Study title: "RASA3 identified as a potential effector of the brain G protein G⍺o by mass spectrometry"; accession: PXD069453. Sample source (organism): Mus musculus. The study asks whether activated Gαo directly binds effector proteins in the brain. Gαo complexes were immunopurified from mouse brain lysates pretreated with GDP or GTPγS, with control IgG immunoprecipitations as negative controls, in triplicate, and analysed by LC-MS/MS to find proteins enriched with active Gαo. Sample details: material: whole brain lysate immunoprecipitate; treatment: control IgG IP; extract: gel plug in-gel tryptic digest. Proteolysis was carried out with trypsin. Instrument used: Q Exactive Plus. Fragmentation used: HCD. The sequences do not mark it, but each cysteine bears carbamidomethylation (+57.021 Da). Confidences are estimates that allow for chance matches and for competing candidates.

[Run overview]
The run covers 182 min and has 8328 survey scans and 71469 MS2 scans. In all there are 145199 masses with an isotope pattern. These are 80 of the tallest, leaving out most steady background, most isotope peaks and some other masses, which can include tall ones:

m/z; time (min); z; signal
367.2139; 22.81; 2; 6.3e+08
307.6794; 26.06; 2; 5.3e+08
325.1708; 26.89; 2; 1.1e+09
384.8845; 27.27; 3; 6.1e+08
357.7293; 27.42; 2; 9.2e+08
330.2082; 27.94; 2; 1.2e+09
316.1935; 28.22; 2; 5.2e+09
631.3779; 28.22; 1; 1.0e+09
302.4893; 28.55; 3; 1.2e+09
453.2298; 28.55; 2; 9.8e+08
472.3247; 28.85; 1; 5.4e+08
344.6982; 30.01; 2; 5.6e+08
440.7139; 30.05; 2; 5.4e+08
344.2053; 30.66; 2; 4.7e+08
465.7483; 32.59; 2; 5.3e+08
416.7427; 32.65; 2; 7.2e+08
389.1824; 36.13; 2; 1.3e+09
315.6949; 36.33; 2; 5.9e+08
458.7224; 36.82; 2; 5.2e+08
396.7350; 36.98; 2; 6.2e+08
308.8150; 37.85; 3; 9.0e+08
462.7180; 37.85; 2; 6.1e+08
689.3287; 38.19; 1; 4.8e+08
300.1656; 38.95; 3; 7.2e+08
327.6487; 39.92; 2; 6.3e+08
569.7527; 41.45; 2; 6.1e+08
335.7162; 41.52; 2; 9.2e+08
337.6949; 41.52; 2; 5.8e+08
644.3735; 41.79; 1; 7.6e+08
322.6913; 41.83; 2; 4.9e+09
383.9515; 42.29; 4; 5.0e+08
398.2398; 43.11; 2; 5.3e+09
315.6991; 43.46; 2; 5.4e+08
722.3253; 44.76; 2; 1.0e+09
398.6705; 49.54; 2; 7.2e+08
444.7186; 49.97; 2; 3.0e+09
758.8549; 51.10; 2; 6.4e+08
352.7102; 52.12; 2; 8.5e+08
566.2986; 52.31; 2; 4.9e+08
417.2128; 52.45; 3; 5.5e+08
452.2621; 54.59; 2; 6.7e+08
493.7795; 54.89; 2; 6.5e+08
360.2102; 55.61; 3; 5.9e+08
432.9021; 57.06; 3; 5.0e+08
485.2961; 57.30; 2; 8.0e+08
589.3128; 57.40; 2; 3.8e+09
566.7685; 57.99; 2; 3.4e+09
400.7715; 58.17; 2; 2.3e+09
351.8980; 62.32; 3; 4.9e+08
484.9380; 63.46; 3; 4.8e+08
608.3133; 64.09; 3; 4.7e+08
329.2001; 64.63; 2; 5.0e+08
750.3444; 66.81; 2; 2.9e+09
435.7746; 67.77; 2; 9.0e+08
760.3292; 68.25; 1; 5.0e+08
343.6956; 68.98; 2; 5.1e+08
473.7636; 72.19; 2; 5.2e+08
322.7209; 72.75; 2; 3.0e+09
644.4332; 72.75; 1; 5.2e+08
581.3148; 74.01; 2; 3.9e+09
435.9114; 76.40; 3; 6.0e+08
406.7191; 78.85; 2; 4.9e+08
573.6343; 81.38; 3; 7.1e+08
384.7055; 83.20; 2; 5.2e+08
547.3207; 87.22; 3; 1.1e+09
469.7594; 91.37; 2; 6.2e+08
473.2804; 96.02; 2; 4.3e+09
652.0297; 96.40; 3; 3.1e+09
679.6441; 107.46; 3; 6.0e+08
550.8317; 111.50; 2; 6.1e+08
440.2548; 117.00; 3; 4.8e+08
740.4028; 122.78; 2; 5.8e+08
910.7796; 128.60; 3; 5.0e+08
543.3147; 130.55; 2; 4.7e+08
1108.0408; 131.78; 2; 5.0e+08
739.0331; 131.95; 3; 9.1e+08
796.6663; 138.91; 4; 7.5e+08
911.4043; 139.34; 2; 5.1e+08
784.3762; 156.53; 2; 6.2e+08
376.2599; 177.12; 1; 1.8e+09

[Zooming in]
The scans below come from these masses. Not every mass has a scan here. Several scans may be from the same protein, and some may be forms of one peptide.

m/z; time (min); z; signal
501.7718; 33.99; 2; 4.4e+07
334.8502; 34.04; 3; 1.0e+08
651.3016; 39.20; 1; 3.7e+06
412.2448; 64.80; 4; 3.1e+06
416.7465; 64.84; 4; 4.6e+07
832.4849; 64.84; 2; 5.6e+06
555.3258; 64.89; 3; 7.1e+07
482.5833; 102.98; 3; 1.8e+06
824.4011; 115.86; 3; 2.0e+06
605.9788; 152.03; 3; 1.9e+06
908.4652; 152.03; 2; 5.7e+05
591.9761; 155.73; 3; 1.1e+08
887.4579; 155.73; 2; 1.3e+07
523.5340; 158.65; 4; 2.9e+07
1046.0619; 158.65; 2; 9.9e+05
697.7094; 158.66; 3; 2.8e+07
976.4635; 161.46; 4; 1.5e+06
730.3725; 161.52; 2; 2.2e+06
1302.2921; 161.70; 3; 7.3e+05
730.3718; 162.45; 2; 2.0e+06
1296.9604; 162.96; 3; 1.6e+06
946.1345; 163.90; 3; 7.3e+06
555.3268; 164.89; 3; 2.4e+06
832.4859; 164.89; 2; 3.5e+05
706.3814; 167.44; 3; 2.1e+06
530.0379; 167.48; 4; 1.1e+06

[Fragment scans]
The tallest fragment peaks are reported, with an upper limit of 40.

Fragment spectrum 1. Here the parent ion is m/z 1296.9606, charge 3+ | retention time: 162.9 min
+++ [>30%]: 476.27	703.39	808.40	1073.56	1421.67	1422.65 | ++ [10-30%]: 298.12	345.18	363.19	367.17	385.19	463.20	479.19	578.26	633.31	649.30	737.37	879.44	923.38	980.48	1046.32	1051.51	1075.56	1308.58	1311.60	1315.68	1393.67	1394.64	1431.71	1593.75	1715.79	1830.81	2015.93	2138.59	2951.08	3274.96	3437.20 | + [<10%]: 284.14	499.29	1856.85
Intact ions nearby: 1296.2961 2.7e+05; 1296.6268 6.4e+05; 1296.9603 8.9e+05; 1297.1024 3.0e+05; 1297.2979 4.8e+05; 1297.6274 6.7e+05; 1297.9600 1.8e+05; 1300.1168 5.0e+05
Assignment: LEQEEYMKEQIPWTLIDFYDNQPCINLIESK selected as M+2 (probable)
From: Unconventional myosin-Va (Myo5a, Q99104)
Assigned peaks: 1073.56 = y9+; 1421.67 = b11+; 703.39 = y6+; 476.27 = y4+; 367.17 = internal PWT-H2O; 345.18 = y3-H2O+; 363.19 = y3+; 1593.75 = y13+; 385.19 = internal PWT; 1308.58 = b10+; 1393.67 = a11+; 1315.68 = y11+; 923.38 = b7+; 499.29 = internal KEQI; 284.14 = internal PW

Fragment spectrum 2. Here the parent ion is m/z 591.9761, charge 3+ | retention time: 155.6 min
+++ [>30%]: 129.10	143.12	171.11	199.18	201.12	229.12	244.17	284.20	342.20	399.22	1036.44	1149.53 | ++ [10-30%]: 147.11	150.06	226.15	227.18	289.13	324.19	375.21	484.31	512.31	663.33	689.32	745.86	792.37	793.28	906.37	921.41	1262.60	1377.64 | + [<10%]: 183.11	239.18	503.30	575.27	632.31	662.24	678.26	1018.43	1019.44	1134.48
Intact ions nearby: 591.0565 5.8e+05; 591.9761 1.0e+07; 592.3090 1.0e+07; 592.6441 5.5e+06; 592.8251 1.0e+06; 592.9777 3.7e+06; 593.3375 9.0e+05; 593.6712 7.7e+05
Assignment: LGILDLLDEECKMPK (confident)
From: Unconventional myosin-Va (Myo5a, Q99104)
Assigned peaks: 244.17 = y2+; 1036.44 = y8+; 342.20 = internal ILD; 171.11 = b2+; 229.12 = internal LD; 143.12 = a2+; 1149.53 = y9+; 201.12 = internal LD-CO; 129.10 = y1-H2O+; 199.18 = internal IL-CO; 284.20 = b3+; 399.22 = internal GILD; 921.41 = y7+; 792.37 = y6+; 226.15 = y2-H2O+; 663.33 = y5+; 375.21 = y3+; 147.11 = y1+; 1377.64 = y11+; 512.31 = b5+; 289.13 = internal CK; 745.86 = y12++; 227.18 = internal IL; 484.31 = a5+; 689.32 = y11++; 1262.60 = y10+; 1019.44 = y8-H2O+ iso1; 1018.43 = y8-H2O+; 503.30 = y4+; 575.27 = y9++

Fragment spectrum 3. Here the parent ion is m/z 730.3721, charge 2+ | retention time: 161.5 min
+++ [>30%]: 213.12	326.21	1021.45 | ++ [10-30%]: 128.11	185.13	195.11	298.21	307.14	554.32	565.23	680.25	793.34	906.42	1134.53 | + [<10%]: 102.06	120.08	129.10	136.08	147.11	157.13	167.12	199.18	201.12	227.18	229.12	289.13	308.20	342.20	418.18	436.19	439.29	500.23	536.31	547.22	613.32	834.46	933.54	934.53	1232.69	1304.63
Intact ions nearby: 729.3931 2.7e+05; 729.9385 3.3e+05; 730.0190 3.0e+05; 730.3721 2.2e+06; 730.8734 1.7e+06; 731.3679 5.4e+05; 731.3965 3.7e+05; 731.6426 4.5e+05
Assignment: [Acetyl]-LGILDLLDEECK (probable)
From: Unconventional myosin-Va (Myo5a, Q99104) (or a close relative)
Assigned peaks: 213.12 = b2+; 1021.45 = y8+; 326.21 = b3+; 1134.53 = y9+; 195.11 = b2-H2O+; 680.25 = y5+; 307.14 = y2+; 793.34 = y6+; 906.42 = y7+; 554.32 = b5+; 298.21 = a3+; 185.13 = a2+; 128.11 = a1+; 565.23 = y4+; 308.20 = b3-H2O+; 418.18 = y3-H2O+; 199.18 = internal IL-CO; 436.19 = y3+; 342.20 = internal ILD; 547.22 = y4-H2O+; 129.10 = y1-H2O+; 227.18 = internal IL; 229.12 = internal LD; 147.11 = y1+; 201.12 = internal LD-CO; 439.29 = b4+; 289.13 = y2-H2O+; 1304.63 = y11+; 102.06 = imm. E; 536.31 = b5-H2O+

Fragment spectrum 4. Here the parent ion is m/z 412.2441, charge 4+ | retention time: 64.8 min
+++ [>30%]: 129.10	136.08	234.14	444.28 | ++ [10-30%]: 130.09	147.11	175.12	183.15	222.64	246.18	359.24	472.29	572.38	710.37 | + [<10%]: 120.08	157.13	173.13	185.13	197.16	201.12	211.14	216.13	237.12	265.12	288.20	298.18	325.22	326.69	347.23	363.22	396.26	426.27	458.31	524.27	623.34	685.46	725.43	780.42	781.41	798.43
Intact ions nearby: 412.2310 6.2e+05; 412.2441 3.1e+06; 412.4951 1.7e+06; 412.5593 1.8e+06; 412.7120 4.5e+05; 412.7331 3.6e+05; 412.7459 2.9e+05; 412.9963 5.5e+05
Assignment: KLAT[Dehydrated]ATETYIKPISK (unlikely); or KLATAT[Dehydrated]ETYIKPISK (unlikely); or KLATATET[Dehydrated]YIKPISK (unlikely); or KLATATE[Dehydrated]TYIKPISK (unlikely)
From: Unconventional myosin-Va (Myo5a, Q99104)
Assigned peaks under the best match: 129.10 = y1-H2O+; 136.08 = imm. Y; 444.28 = y4+; 234.14 = y2+; 183.15 = internal PI-CO; 147.11 = y1+; 572.38 = y5+; 222.64 = y4++; 130.09 = y1-NH3+; 237.12 = internal TY-CO; 347.23 = y3+; 798.43 = b8+; 216.13 = y2-H2O+; 211.14 = internal PI; 201.12 = internal IS; 173.13 = internal IS-CO; 685.46 = y6+; 298.18 = internal PIS; 781.41 = b8-NH3+; 157.13 = internal LA-CO; 185.13 = internal LA; 780.42 = b8-H2O+; 265.12 = internal TY; 426.27 = y4-H2O+; 396.26 = b4+

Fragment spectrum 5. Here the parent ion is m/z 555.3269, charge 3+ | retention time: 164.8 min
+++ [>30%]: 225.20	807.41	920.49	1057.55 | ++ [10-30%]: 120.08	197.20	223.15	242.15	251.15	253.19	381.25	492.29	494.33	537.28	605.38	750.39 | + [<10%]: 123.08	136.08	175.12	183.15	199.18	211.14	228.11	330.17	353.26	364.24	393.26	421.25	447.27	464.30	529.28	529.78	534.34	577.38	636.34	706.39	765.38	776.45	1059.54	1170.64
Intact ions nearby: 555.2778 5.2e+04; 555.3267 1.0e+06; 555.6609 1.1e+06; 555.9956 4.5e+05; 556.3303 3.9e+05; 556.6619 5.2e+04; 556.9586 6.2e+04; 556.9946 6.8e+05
Assignment: [Delta:H(2)C(2)]-ILAGILHLGNVGFASR (probable)
From: Unconventional myosin-Va (Myo5a, Q99104)
Assigned peaks: 225.20 = a2+; 807.41 = y8+; 920.49 = y9+; 1057.55 = y10+; 253.19 = b2+; 537.28 = y5+; 251.15 = internal LH; 242.15 = internal LAG; 381.25 = b4+; 750.39 = y7+; 120.08 = imm. F; 494.33 = b5+; 223.15 = internal LH-CO; 706.39 = y14++; 1170.64 = y11+; 529.78 = y10++ iso1; 636.34 = y6+; 364.24 = internal ILH; 353.26 = a4+; 529.28 = y10++; 175.12 = y1+; 421.25 = internal GILH

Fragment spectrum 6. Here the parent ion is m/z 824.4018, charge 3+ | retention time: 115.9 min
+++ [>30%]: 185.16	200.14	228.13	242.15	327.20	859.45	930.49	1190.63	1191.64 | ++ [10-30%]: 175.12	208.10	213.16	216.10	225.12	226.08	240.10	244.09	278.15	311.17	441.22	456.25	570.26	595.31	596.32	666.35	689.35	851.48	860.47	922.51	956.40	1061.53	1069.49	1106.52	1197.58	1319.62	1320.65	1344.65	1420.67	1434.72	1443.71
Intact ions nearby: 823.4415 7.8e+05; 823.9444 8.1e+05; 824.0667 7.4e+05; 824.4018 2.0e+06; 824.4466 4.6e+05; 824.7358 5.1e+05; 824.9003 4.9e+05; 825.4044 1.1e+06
Assignment: LQQQFNMHVFKLEQEEYMK selected as M+1 (probable)
From: Unconventional myosin-Va (Myo5a, Q99104)
Assigned peaks: 242.15 = b2+; 1344.65 = y10+; 225.12 = b2-NH3+; 1069.49 = y8+; 441.22 = y3+; 1106.52 = y17-NH3++; 956.40 = y7+; 1443.71 = y11+; 570.26 = y4+; 1197.58 = y9+; 278.15 = y2+

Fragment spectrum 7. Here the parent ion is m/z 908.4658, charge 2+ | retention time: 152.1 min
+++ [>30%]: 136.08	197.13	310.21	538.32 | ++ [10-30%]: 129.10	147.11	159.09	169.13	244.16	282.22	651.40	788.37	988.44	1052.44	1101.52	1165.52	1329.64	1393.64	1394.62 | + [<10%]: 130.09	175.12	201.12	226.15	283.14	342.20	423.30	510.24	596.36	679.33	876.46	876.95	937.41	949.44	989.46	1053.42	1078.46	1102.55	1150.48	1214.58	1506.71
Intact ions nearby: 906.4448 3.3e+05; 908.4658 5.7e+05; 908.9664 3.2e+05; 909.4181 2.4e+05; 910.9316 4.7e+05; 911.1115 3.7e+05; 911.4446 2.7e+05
Assignment: [Delta:H(2)C(2)]-LGILDLLDEECKM[Oxidation]PK (probable)
From: Unconventional myosin-Va (Myo5a, Q99104)
Assigned peaks: 538.32 = b5+; 197.13 = b2+; 310.21 = b3+; 129.10 = y1-H2O+; 1393.64 = y11+; 1052.44 = y8+; 1165.52 = y9+; 169.13 = a2+; 244.16 = y2+; 147.11 = y1+; 651.40 = b6+; 988.44 = y8-CH4SO+; 282.22 = a3+; 1101.52 = y9-CH4SO+; 1329.64 = y11-CH4SO+; 937.41 = y7+; 423.30 = b4+; 226.15 = y2-H2O+; 1506.71 = y12+; 130.09 = y1-NH3+; 679.33 = y5+; 342.20 = internal ILD; 876.46 = p-CH4SO++

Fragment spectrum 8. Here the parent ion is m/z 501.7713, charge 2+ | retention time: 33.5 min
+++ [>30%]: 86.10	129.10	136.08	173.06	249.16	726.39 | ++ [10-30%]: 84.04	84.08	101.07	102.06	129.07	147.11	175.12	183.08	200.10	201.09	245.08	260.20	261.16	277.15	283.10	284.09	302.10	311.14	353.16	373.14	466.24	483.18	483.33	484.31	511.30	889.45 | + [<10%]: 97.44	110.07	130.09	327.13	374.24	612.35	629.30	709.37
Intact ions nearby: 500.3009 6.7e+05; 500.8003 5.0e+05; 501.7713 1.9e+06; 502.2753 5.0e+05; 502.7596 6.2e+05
Assignment: LYNTHLNK (confident)
From: Unconventional myosin-Va (Myo5a, Q99104)
Assigned peaks: 86.10 = imm. L/I; 136.08 = imm. Y; 249.16 = a2+; 726.39 = y6+; 129.10 = y1-H2O+; 147.11 = y1+; 84.08 = imm. K-NH3; 889.45 = y7+; 353.16 = internal NTH; 511.30 = y4+; 261.16 = y2+; 277.15 = b2+; 466.24 = internal NTHL; 130.09 = y1-NH3+; 110.07 = imm. H; 709.37 = y6-NH3+; 374.24 = y3+; 612.35 = y5+; 629.30 = b5+

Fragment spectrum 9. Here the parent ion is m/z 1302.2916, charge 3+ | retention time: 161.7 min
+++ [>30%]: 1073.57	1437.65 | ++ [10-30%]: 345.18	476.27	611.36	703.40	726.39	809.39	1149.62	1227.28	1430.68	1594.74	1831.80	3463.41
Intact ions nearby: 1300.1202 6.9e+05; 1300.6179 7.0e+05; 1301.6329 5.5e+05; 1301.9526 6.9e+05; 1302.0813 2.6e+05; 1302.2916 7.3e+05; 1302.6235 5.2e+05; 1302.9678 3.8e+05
Assignment: LEQEEYM[Oxidation]KEQIPWTLIDFYDNQPCINLIESK selected as M+2 (possible)
From: Unconventional myosin-Va (Myo5a, Q99104), if the peptide is right
Assigned peaks: 1073.57 = y9+; 1437.65 = b11+; 703.40 = y6+; 345.18 = y3-H2O+; 476.27 = y4+; 611.36 = internal PWTLI; 1430.68 = y12+

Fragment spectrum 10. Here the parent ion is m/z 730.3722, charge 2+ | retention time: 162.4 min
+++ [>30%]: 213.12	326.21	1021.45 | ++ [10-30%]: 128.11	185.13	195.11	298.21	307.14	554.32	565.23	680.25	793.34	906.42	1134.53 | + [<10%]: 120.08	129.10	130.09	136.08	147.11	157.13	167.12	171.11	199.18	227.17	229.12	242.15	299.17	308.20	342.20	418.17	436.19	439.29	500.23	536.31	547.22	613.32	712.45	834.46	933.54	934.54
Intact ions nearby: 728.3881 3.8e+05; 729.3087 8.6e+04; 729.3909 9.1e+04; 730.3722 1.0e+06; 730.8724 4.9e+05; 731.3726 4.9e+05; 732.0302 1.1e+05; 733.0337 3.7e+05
Same precursor as scan 3. Shared peaks include that scan's y2+, y3+, y4+, y5+, y6+, y7+, y8+ and y9+.
Assignment: [Acetyl]-LGILDLLDEECK (probable)
From: Unconventional myosin-Va (Myo5a, Q99104) (or a close relative)
Assigned peaks: 213.12 = b2+; 326.21 = b3+; 1021.45 = y8+; 1134.53 = y9+; 307.14 = y2+; 793.34 = y6+; 680.25 = y5+; 195.11 = b2-H2O+; 906.42 = y7+; 298.21 = a3+; 554.32 = b5+; 128.11 = a1+; 185.13 = a2+; 565.23 = y4+; 308.20 = b3-H2O+; 199.18 = internal IL-CO; 436.19 = y3+; 418.17 = y3-H2O+; 342.20 = internal ILD; 547.22 = y4-H2O+; 229.12 = internal LD; 147.11 = y1+; 227.17 = internal IL; 439.29 = b4+; 171.11 = internal GI; 129.10 = y1-H2O+; 536.31 = b5-H2O+; 130.09 = y1-NH3+

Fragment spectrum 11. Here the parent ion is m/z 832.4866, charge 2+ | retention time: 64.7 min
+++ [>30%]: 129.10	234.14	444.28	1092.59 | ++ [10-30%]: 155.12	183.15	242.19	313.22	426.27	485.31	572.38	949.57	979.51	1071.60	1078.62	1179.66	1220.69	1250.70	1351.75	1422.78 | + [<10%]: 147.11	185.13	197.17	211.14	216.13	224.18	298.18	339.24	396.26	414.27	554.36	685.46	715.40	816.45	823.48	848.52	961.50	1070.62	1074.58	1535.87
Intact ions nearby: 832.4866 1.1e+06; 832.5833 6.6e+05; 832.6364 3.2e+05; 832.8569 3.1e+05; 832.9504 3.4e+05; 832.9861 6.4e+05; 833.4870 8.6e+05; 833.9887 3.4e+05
Assignment: KLATATETYIKPISK (confident)
From: Unconventional myosin-Va (Myo5a, Q99104)
Assigned peaks: 444.28 = y4+; 129.10 = y1-H2O+; 234.14 = y2+; 1092.59 = b10+; 572.38 = y5+; 1179.66 = y10+; 1422.78 = y13+; 1351.75 = y12+; 1250.70 = y11+; 979.51 = b9+; 1220.69 = b11+; 313.22 = b3+; 949.57 = y8+; 1078.62 = y9+; 485.31 = b5+; 242.19 = b2+; 183.15 = internal PI-CO; 426.27 = y4-H2O+; 823.48 = p-H2O++; 715.40 = b7+; 147.11 = y1+; 1535.87 = y14+; 396.26 = b4-H2O+; 685.46 = y6+; 848.52 = y7+; 298.18 = internal PIS; 211.14 = internal PI; 816.45 = b8+; 224.18 = b2-H2O+; 1074.58 = b10-H2O+; 961.50 = b9-H2O+; 414.27 = b4+; 185.13 = internal LA; 216.13 = y2-H2O+; 554.36 = y5-H2O+; 339.24 = internal IKP

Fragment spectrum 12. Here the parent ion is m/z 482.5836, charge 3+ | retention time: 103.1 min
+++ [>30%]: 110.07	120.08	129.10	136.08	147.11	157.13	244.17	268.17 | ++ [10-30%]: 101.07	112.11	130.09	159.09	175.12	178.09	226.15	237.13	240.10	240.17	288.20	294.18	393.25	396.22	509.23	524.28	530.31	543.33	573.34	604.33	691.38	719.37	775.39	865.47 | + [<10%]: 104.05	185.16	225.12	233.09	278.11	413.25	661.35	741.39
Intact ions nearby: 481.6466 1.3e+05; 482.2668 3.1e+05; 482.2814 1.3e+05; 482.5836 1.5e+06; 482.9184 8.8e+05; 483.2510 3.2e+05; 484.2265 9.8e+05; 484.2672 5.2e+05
Assignment: [Delta:H(2)C(2)]-LQQQFNMHVFK (probable)
From: Unconventional myosin-Va (Myo5a, Q99104)
Assigned peaks: 120.08 = imm. F; 110.07 = imm. H; 129.10 = y1-H2O+; 268.17 = b2+; 147.11 = y1+; 294.18 = y2+; 130.09 = y1-NH3+; 240.17 = a2+; 112.11 = a1+; 396.22 = b3+; 530.31 = y4+; 101.07 = imm. Q; 524.28 = b4+; 237.13 = internal HV; 775.39 = y6+; 393.25 = y3+; 661.35 = y5+; 104.05 = imm. M

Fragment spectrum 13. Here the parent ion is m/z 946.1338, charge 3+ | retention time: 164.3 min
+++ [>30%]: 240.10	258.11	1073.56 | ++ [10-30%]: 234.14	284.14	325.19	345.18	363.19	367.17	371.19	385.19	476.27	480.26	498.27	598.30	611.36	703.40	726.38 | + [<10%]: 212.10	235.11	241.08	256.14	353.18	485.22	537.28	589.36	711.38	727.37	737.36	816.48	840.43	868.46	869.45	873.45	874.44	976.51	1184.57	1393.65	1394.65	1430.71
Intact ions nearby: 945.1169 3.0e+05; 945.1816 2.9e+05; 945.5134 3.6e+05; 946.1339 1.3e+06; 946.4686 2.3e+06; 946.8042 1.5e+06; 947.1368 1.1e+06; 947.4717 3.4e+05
Assignment: EQIPWTLIDFYDNQPCINLIESK (confident)
From: Unconventional myosin-Va (Myo5a, Q99104)
Assigned peaks: 1073.56 = y9+; 258.11 = b2+; 240.10 = b2-H2O+; 363.19 = y3+; 234.14 = y2+; 385.19 = internal PWT; 476.27 = y4+; 703.40 = y6+; 498.27 = internal IPWT; 284.14 = internal PW; 726.38 = internal PWTLID; 345.18 = y3-H2O+; 371.19 = b3+; 598.30 = internal PCINL; 367.17 = internal PWT-H2O; 611.36 = internal PWTLI; 868.46 = b7+; 256.14 = internal PW-CO; 353.18 = b3-H2O+; 816.48 = y7+; 976.51 = y8+; 241.08 = b2-NH3+; 485.22 = internal PCIN; 737.36 = b6-H2O+; 1430.71 = y12+; 537.28 = y9++; 711.38 = internal PCINLI; 589.36 = y5+

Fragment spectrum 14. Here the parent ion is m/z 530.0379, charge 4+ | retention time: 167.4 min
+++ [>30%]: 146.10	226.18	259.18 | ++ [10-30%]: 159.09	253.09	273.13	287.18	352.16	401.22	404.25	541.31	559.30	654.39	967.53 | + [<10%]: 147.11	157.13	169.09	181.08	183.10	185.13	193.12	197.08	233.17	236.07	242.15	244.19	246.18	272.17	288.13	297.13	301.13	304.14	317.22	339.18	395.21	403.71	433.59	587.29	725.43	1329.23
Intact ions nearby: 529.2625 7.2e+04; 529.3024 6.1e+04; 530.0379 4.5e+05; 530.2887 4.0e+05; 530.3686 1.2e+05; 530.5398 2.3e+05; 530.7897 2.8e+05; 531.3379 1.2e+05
Assignment: [Delta:H(2)C(2)]-LFNWIVDHVNQALHSAVK (probable)
From: Unconventional myosin-Va (Myo5a, Q99104)
Assigned peaks: 259.18 = a2+; 287.18 = b2+; 273.13 = internal NW-CO; 401.22 = b3+; 159.09 = imm. W; 967.53 = y9+; 352.16 = internal VDH; 404.25 = y4+; 541.31 = y5+; 559.30 = a4+; 253.09 = internal DH; 654.39 = y6+; 157.13 = internal AL-CO; 147.11 = y1+; 725.43 = y7+; 301.13 = internal NW; 587.29 = b4+; 246.18 = y2+; 185.13 = internal AL; 395.21 = internal HSAV; 317.22 = y3+

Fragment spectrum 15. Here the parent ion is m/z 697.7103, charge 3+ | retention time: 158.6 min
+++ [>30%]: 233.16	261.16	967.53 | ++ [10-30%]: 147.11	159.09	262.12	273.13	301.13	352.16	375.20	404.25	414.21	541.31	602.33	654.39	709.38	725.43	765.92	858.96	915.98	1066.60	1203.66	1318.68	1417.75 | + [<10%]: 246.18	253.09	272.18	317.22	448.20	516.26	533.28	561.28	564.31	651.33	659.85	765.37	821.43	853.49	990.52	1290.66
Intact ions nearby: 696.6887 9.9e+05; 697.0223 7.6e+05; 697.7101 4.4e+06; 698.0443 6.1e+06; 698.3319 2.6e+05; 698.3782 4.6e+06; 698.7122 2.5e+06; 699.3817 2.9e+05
Relative to scan 14, the neutral mass is about 26.01 Da lighter. Recurring here: scan 14's y1+, y2+, y3+, y4+, y5+, y6+, y7+ and y9+. Shifted by that mass: scan 14's b2+ to 261.16, b3+ to 375.20, b4+ to 561.28.
Assignment: LFNWIVDHVNQALHSAVK (confident)
From: Unconventional myosin-Va (Myo5a, Q99104)
Assigned peaks: 233.16 = a2+; 967.53 = y9+; 261.16 = b2+; 273.13 = internal NW-CO; 301.13 = internal NW; 375.20 = b3+; 404.25 = y4+; 541.31 = y5+; 414.21 = internal NWI; 1066.60 = y10+; 915.98 = y16++; 765.92 = y14++; 1318.68 = y12+; 654.39 = y6+; 262.12 = internal FN; 709.38 = y13++; 159.09 = imm. W; 352.16 = internal VDH; 1417.75 = y13+; 1203.66 = y11+; 858.96 = y15++; 147.11 = y1+; 725.43 = y7+; 602.33 = y11++; 317.22 = y3+; 533.28 = a4+; 448.20 = internal FNW; 853.49 = y8+; 246.18 = y2+; 659.85 = y12++; 253.09 = internal DH; 561.28 = b4+; 651.33 = y12-NH3++

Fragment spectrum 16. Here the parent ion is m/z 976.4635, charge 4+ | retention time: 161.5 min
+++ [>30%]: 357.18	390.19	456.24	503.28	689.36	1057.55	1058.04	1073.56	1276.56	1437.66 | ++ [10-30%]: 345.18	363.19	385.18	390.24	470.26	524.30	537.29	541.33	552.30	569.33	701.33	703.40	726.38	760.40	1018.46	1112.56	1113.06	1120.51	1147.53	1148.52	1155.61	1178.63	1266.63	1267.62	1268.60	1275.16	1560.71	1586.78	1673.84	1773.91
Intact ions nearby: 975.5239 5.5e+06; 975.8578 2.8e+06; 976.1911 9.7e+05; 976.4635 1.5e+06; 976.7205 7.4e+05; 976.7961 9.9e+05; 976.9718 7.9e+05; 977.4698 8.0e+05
Compared with scan 13, this peptide measures about 1066.45 Da heavier. The peaks in common include scan 13's y3+, y6+, y9+ and y9++. Moved by the same mass: scan 13's b3+ to 1437.66 (b11+ here).
Assignment: LEQEEYM[Oxidation]KEQIPWTLIDFYDNQPCINLIESK (possible)
From: Unconventional myosin-Va (Myo5a, Q99104), if the peptide is right
Assigned peaks: 1073.56 = y9+; 1437.66 = b11+; 537.29 = y9++; 363.19 = y3+; 703.40 = y6+; 345.18 = y3-H2O+

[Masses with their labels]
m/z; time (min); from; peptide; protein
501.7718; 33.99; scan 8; LYNTHLNK; Myo5a
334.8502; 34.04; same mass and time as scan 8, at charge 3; LYNTHLNK; Myo5a
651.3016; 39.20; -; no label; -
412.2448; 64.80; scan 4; KLAT[Dehydrated]ATETYIKPISK (site uncertain); Myo5a
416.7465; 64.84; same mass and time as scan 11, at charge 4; KLATATETYIKPISK; Myo5a
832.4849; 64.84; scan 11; KLATATETYIKPISK; Myo5a
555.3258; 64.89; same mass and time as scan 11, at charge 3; KLATATETYIKPISK; Myo5a
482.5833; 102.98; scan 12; [Delta:H(2)C(2)]-LQQQFNMHVFK; Myo5a
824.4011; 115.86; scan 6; LQQQFNMHVFKLEQEEYMK selected as M+1; Myo5a
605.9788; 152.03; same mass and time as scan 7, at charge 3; [Delta:H(2)C(2)]-LGILDLLDEECKM[Oxidation]PK; Myo5a
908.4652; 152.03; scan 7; [Delta:H(2)C(2)]-LGILDLLDEECKM[Oxidation]PK; Myo5a
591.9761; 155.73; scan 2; LGILDLLDEECKMPK; Myo5a
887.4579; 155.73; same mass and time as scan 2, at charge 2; LGILDLLDEECKMPK; Myo5a
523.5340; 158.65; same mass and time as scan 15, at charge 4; LFNWIVDHVNQALHSAVK; Myo5a
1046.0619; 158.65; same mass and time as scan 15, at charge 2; LFNWIVDHVNQALHSAVK; Myo5a
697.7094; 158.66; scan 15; LFNWIVDHVNQALHSAVK; Myo5a
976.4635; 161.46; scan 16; LEQEEYM[Oxidation]KEQIPWTLIDFYDNQPCINLIESK (uncertain); Myo5a, if the peptide is right
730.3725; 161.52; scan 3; [Acetyl]-LGILDLLDEECK; Myo5a (or a close relative)
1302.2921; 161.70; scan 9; LEQEEYM[Oxidation]KEQIPWTLIDFYDNQPCINLIESK selected as M+2 (uncertain); Myo5a, if the peptide is right
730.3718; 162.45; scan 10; [Acetyl]-LGILDLLDEECK; Myo5a (or a close relative)
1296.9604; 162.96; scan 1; LEQEEYMKEQIPWTLIDFYDNQPCINLIESK selected as M+2; Myo5a
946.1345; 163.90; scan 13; EQIPWTLIDFYDNQPCINLIESK; Myo5a
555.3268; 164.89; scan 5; [Delta:H(2)C(2)]-ILAGILHLGNVGFASR; Myo5a
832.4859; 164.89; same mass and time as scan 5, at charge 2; [Delta:H(2)C(2)]-ILAGILHLGNVGFASR; Myo5a
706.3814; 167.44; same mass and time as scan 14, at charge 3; [Delta:H(2)C(2)]-LFNWIVDHVNQALHSAVK; Myo5a
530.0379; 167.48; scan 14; [Delta:H(2)C(2)]-LFNWIVDHVNQALHSAVK; Myo5a

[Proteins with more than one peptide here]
- Scans 1, 2, 3, 4, 5, 6, 7, 8, 10, 11, 12, 13, 14 and 15: 10 peptides of Unconventional myosin-Va (Myo5a, Q99104). These scans cover residues 328-343, 379-393, 411-428, 461-517 and 527-534 of its 1853 residues. 1 of the peptides could also come from a close relative. Scans 9 and 16 may belong here too.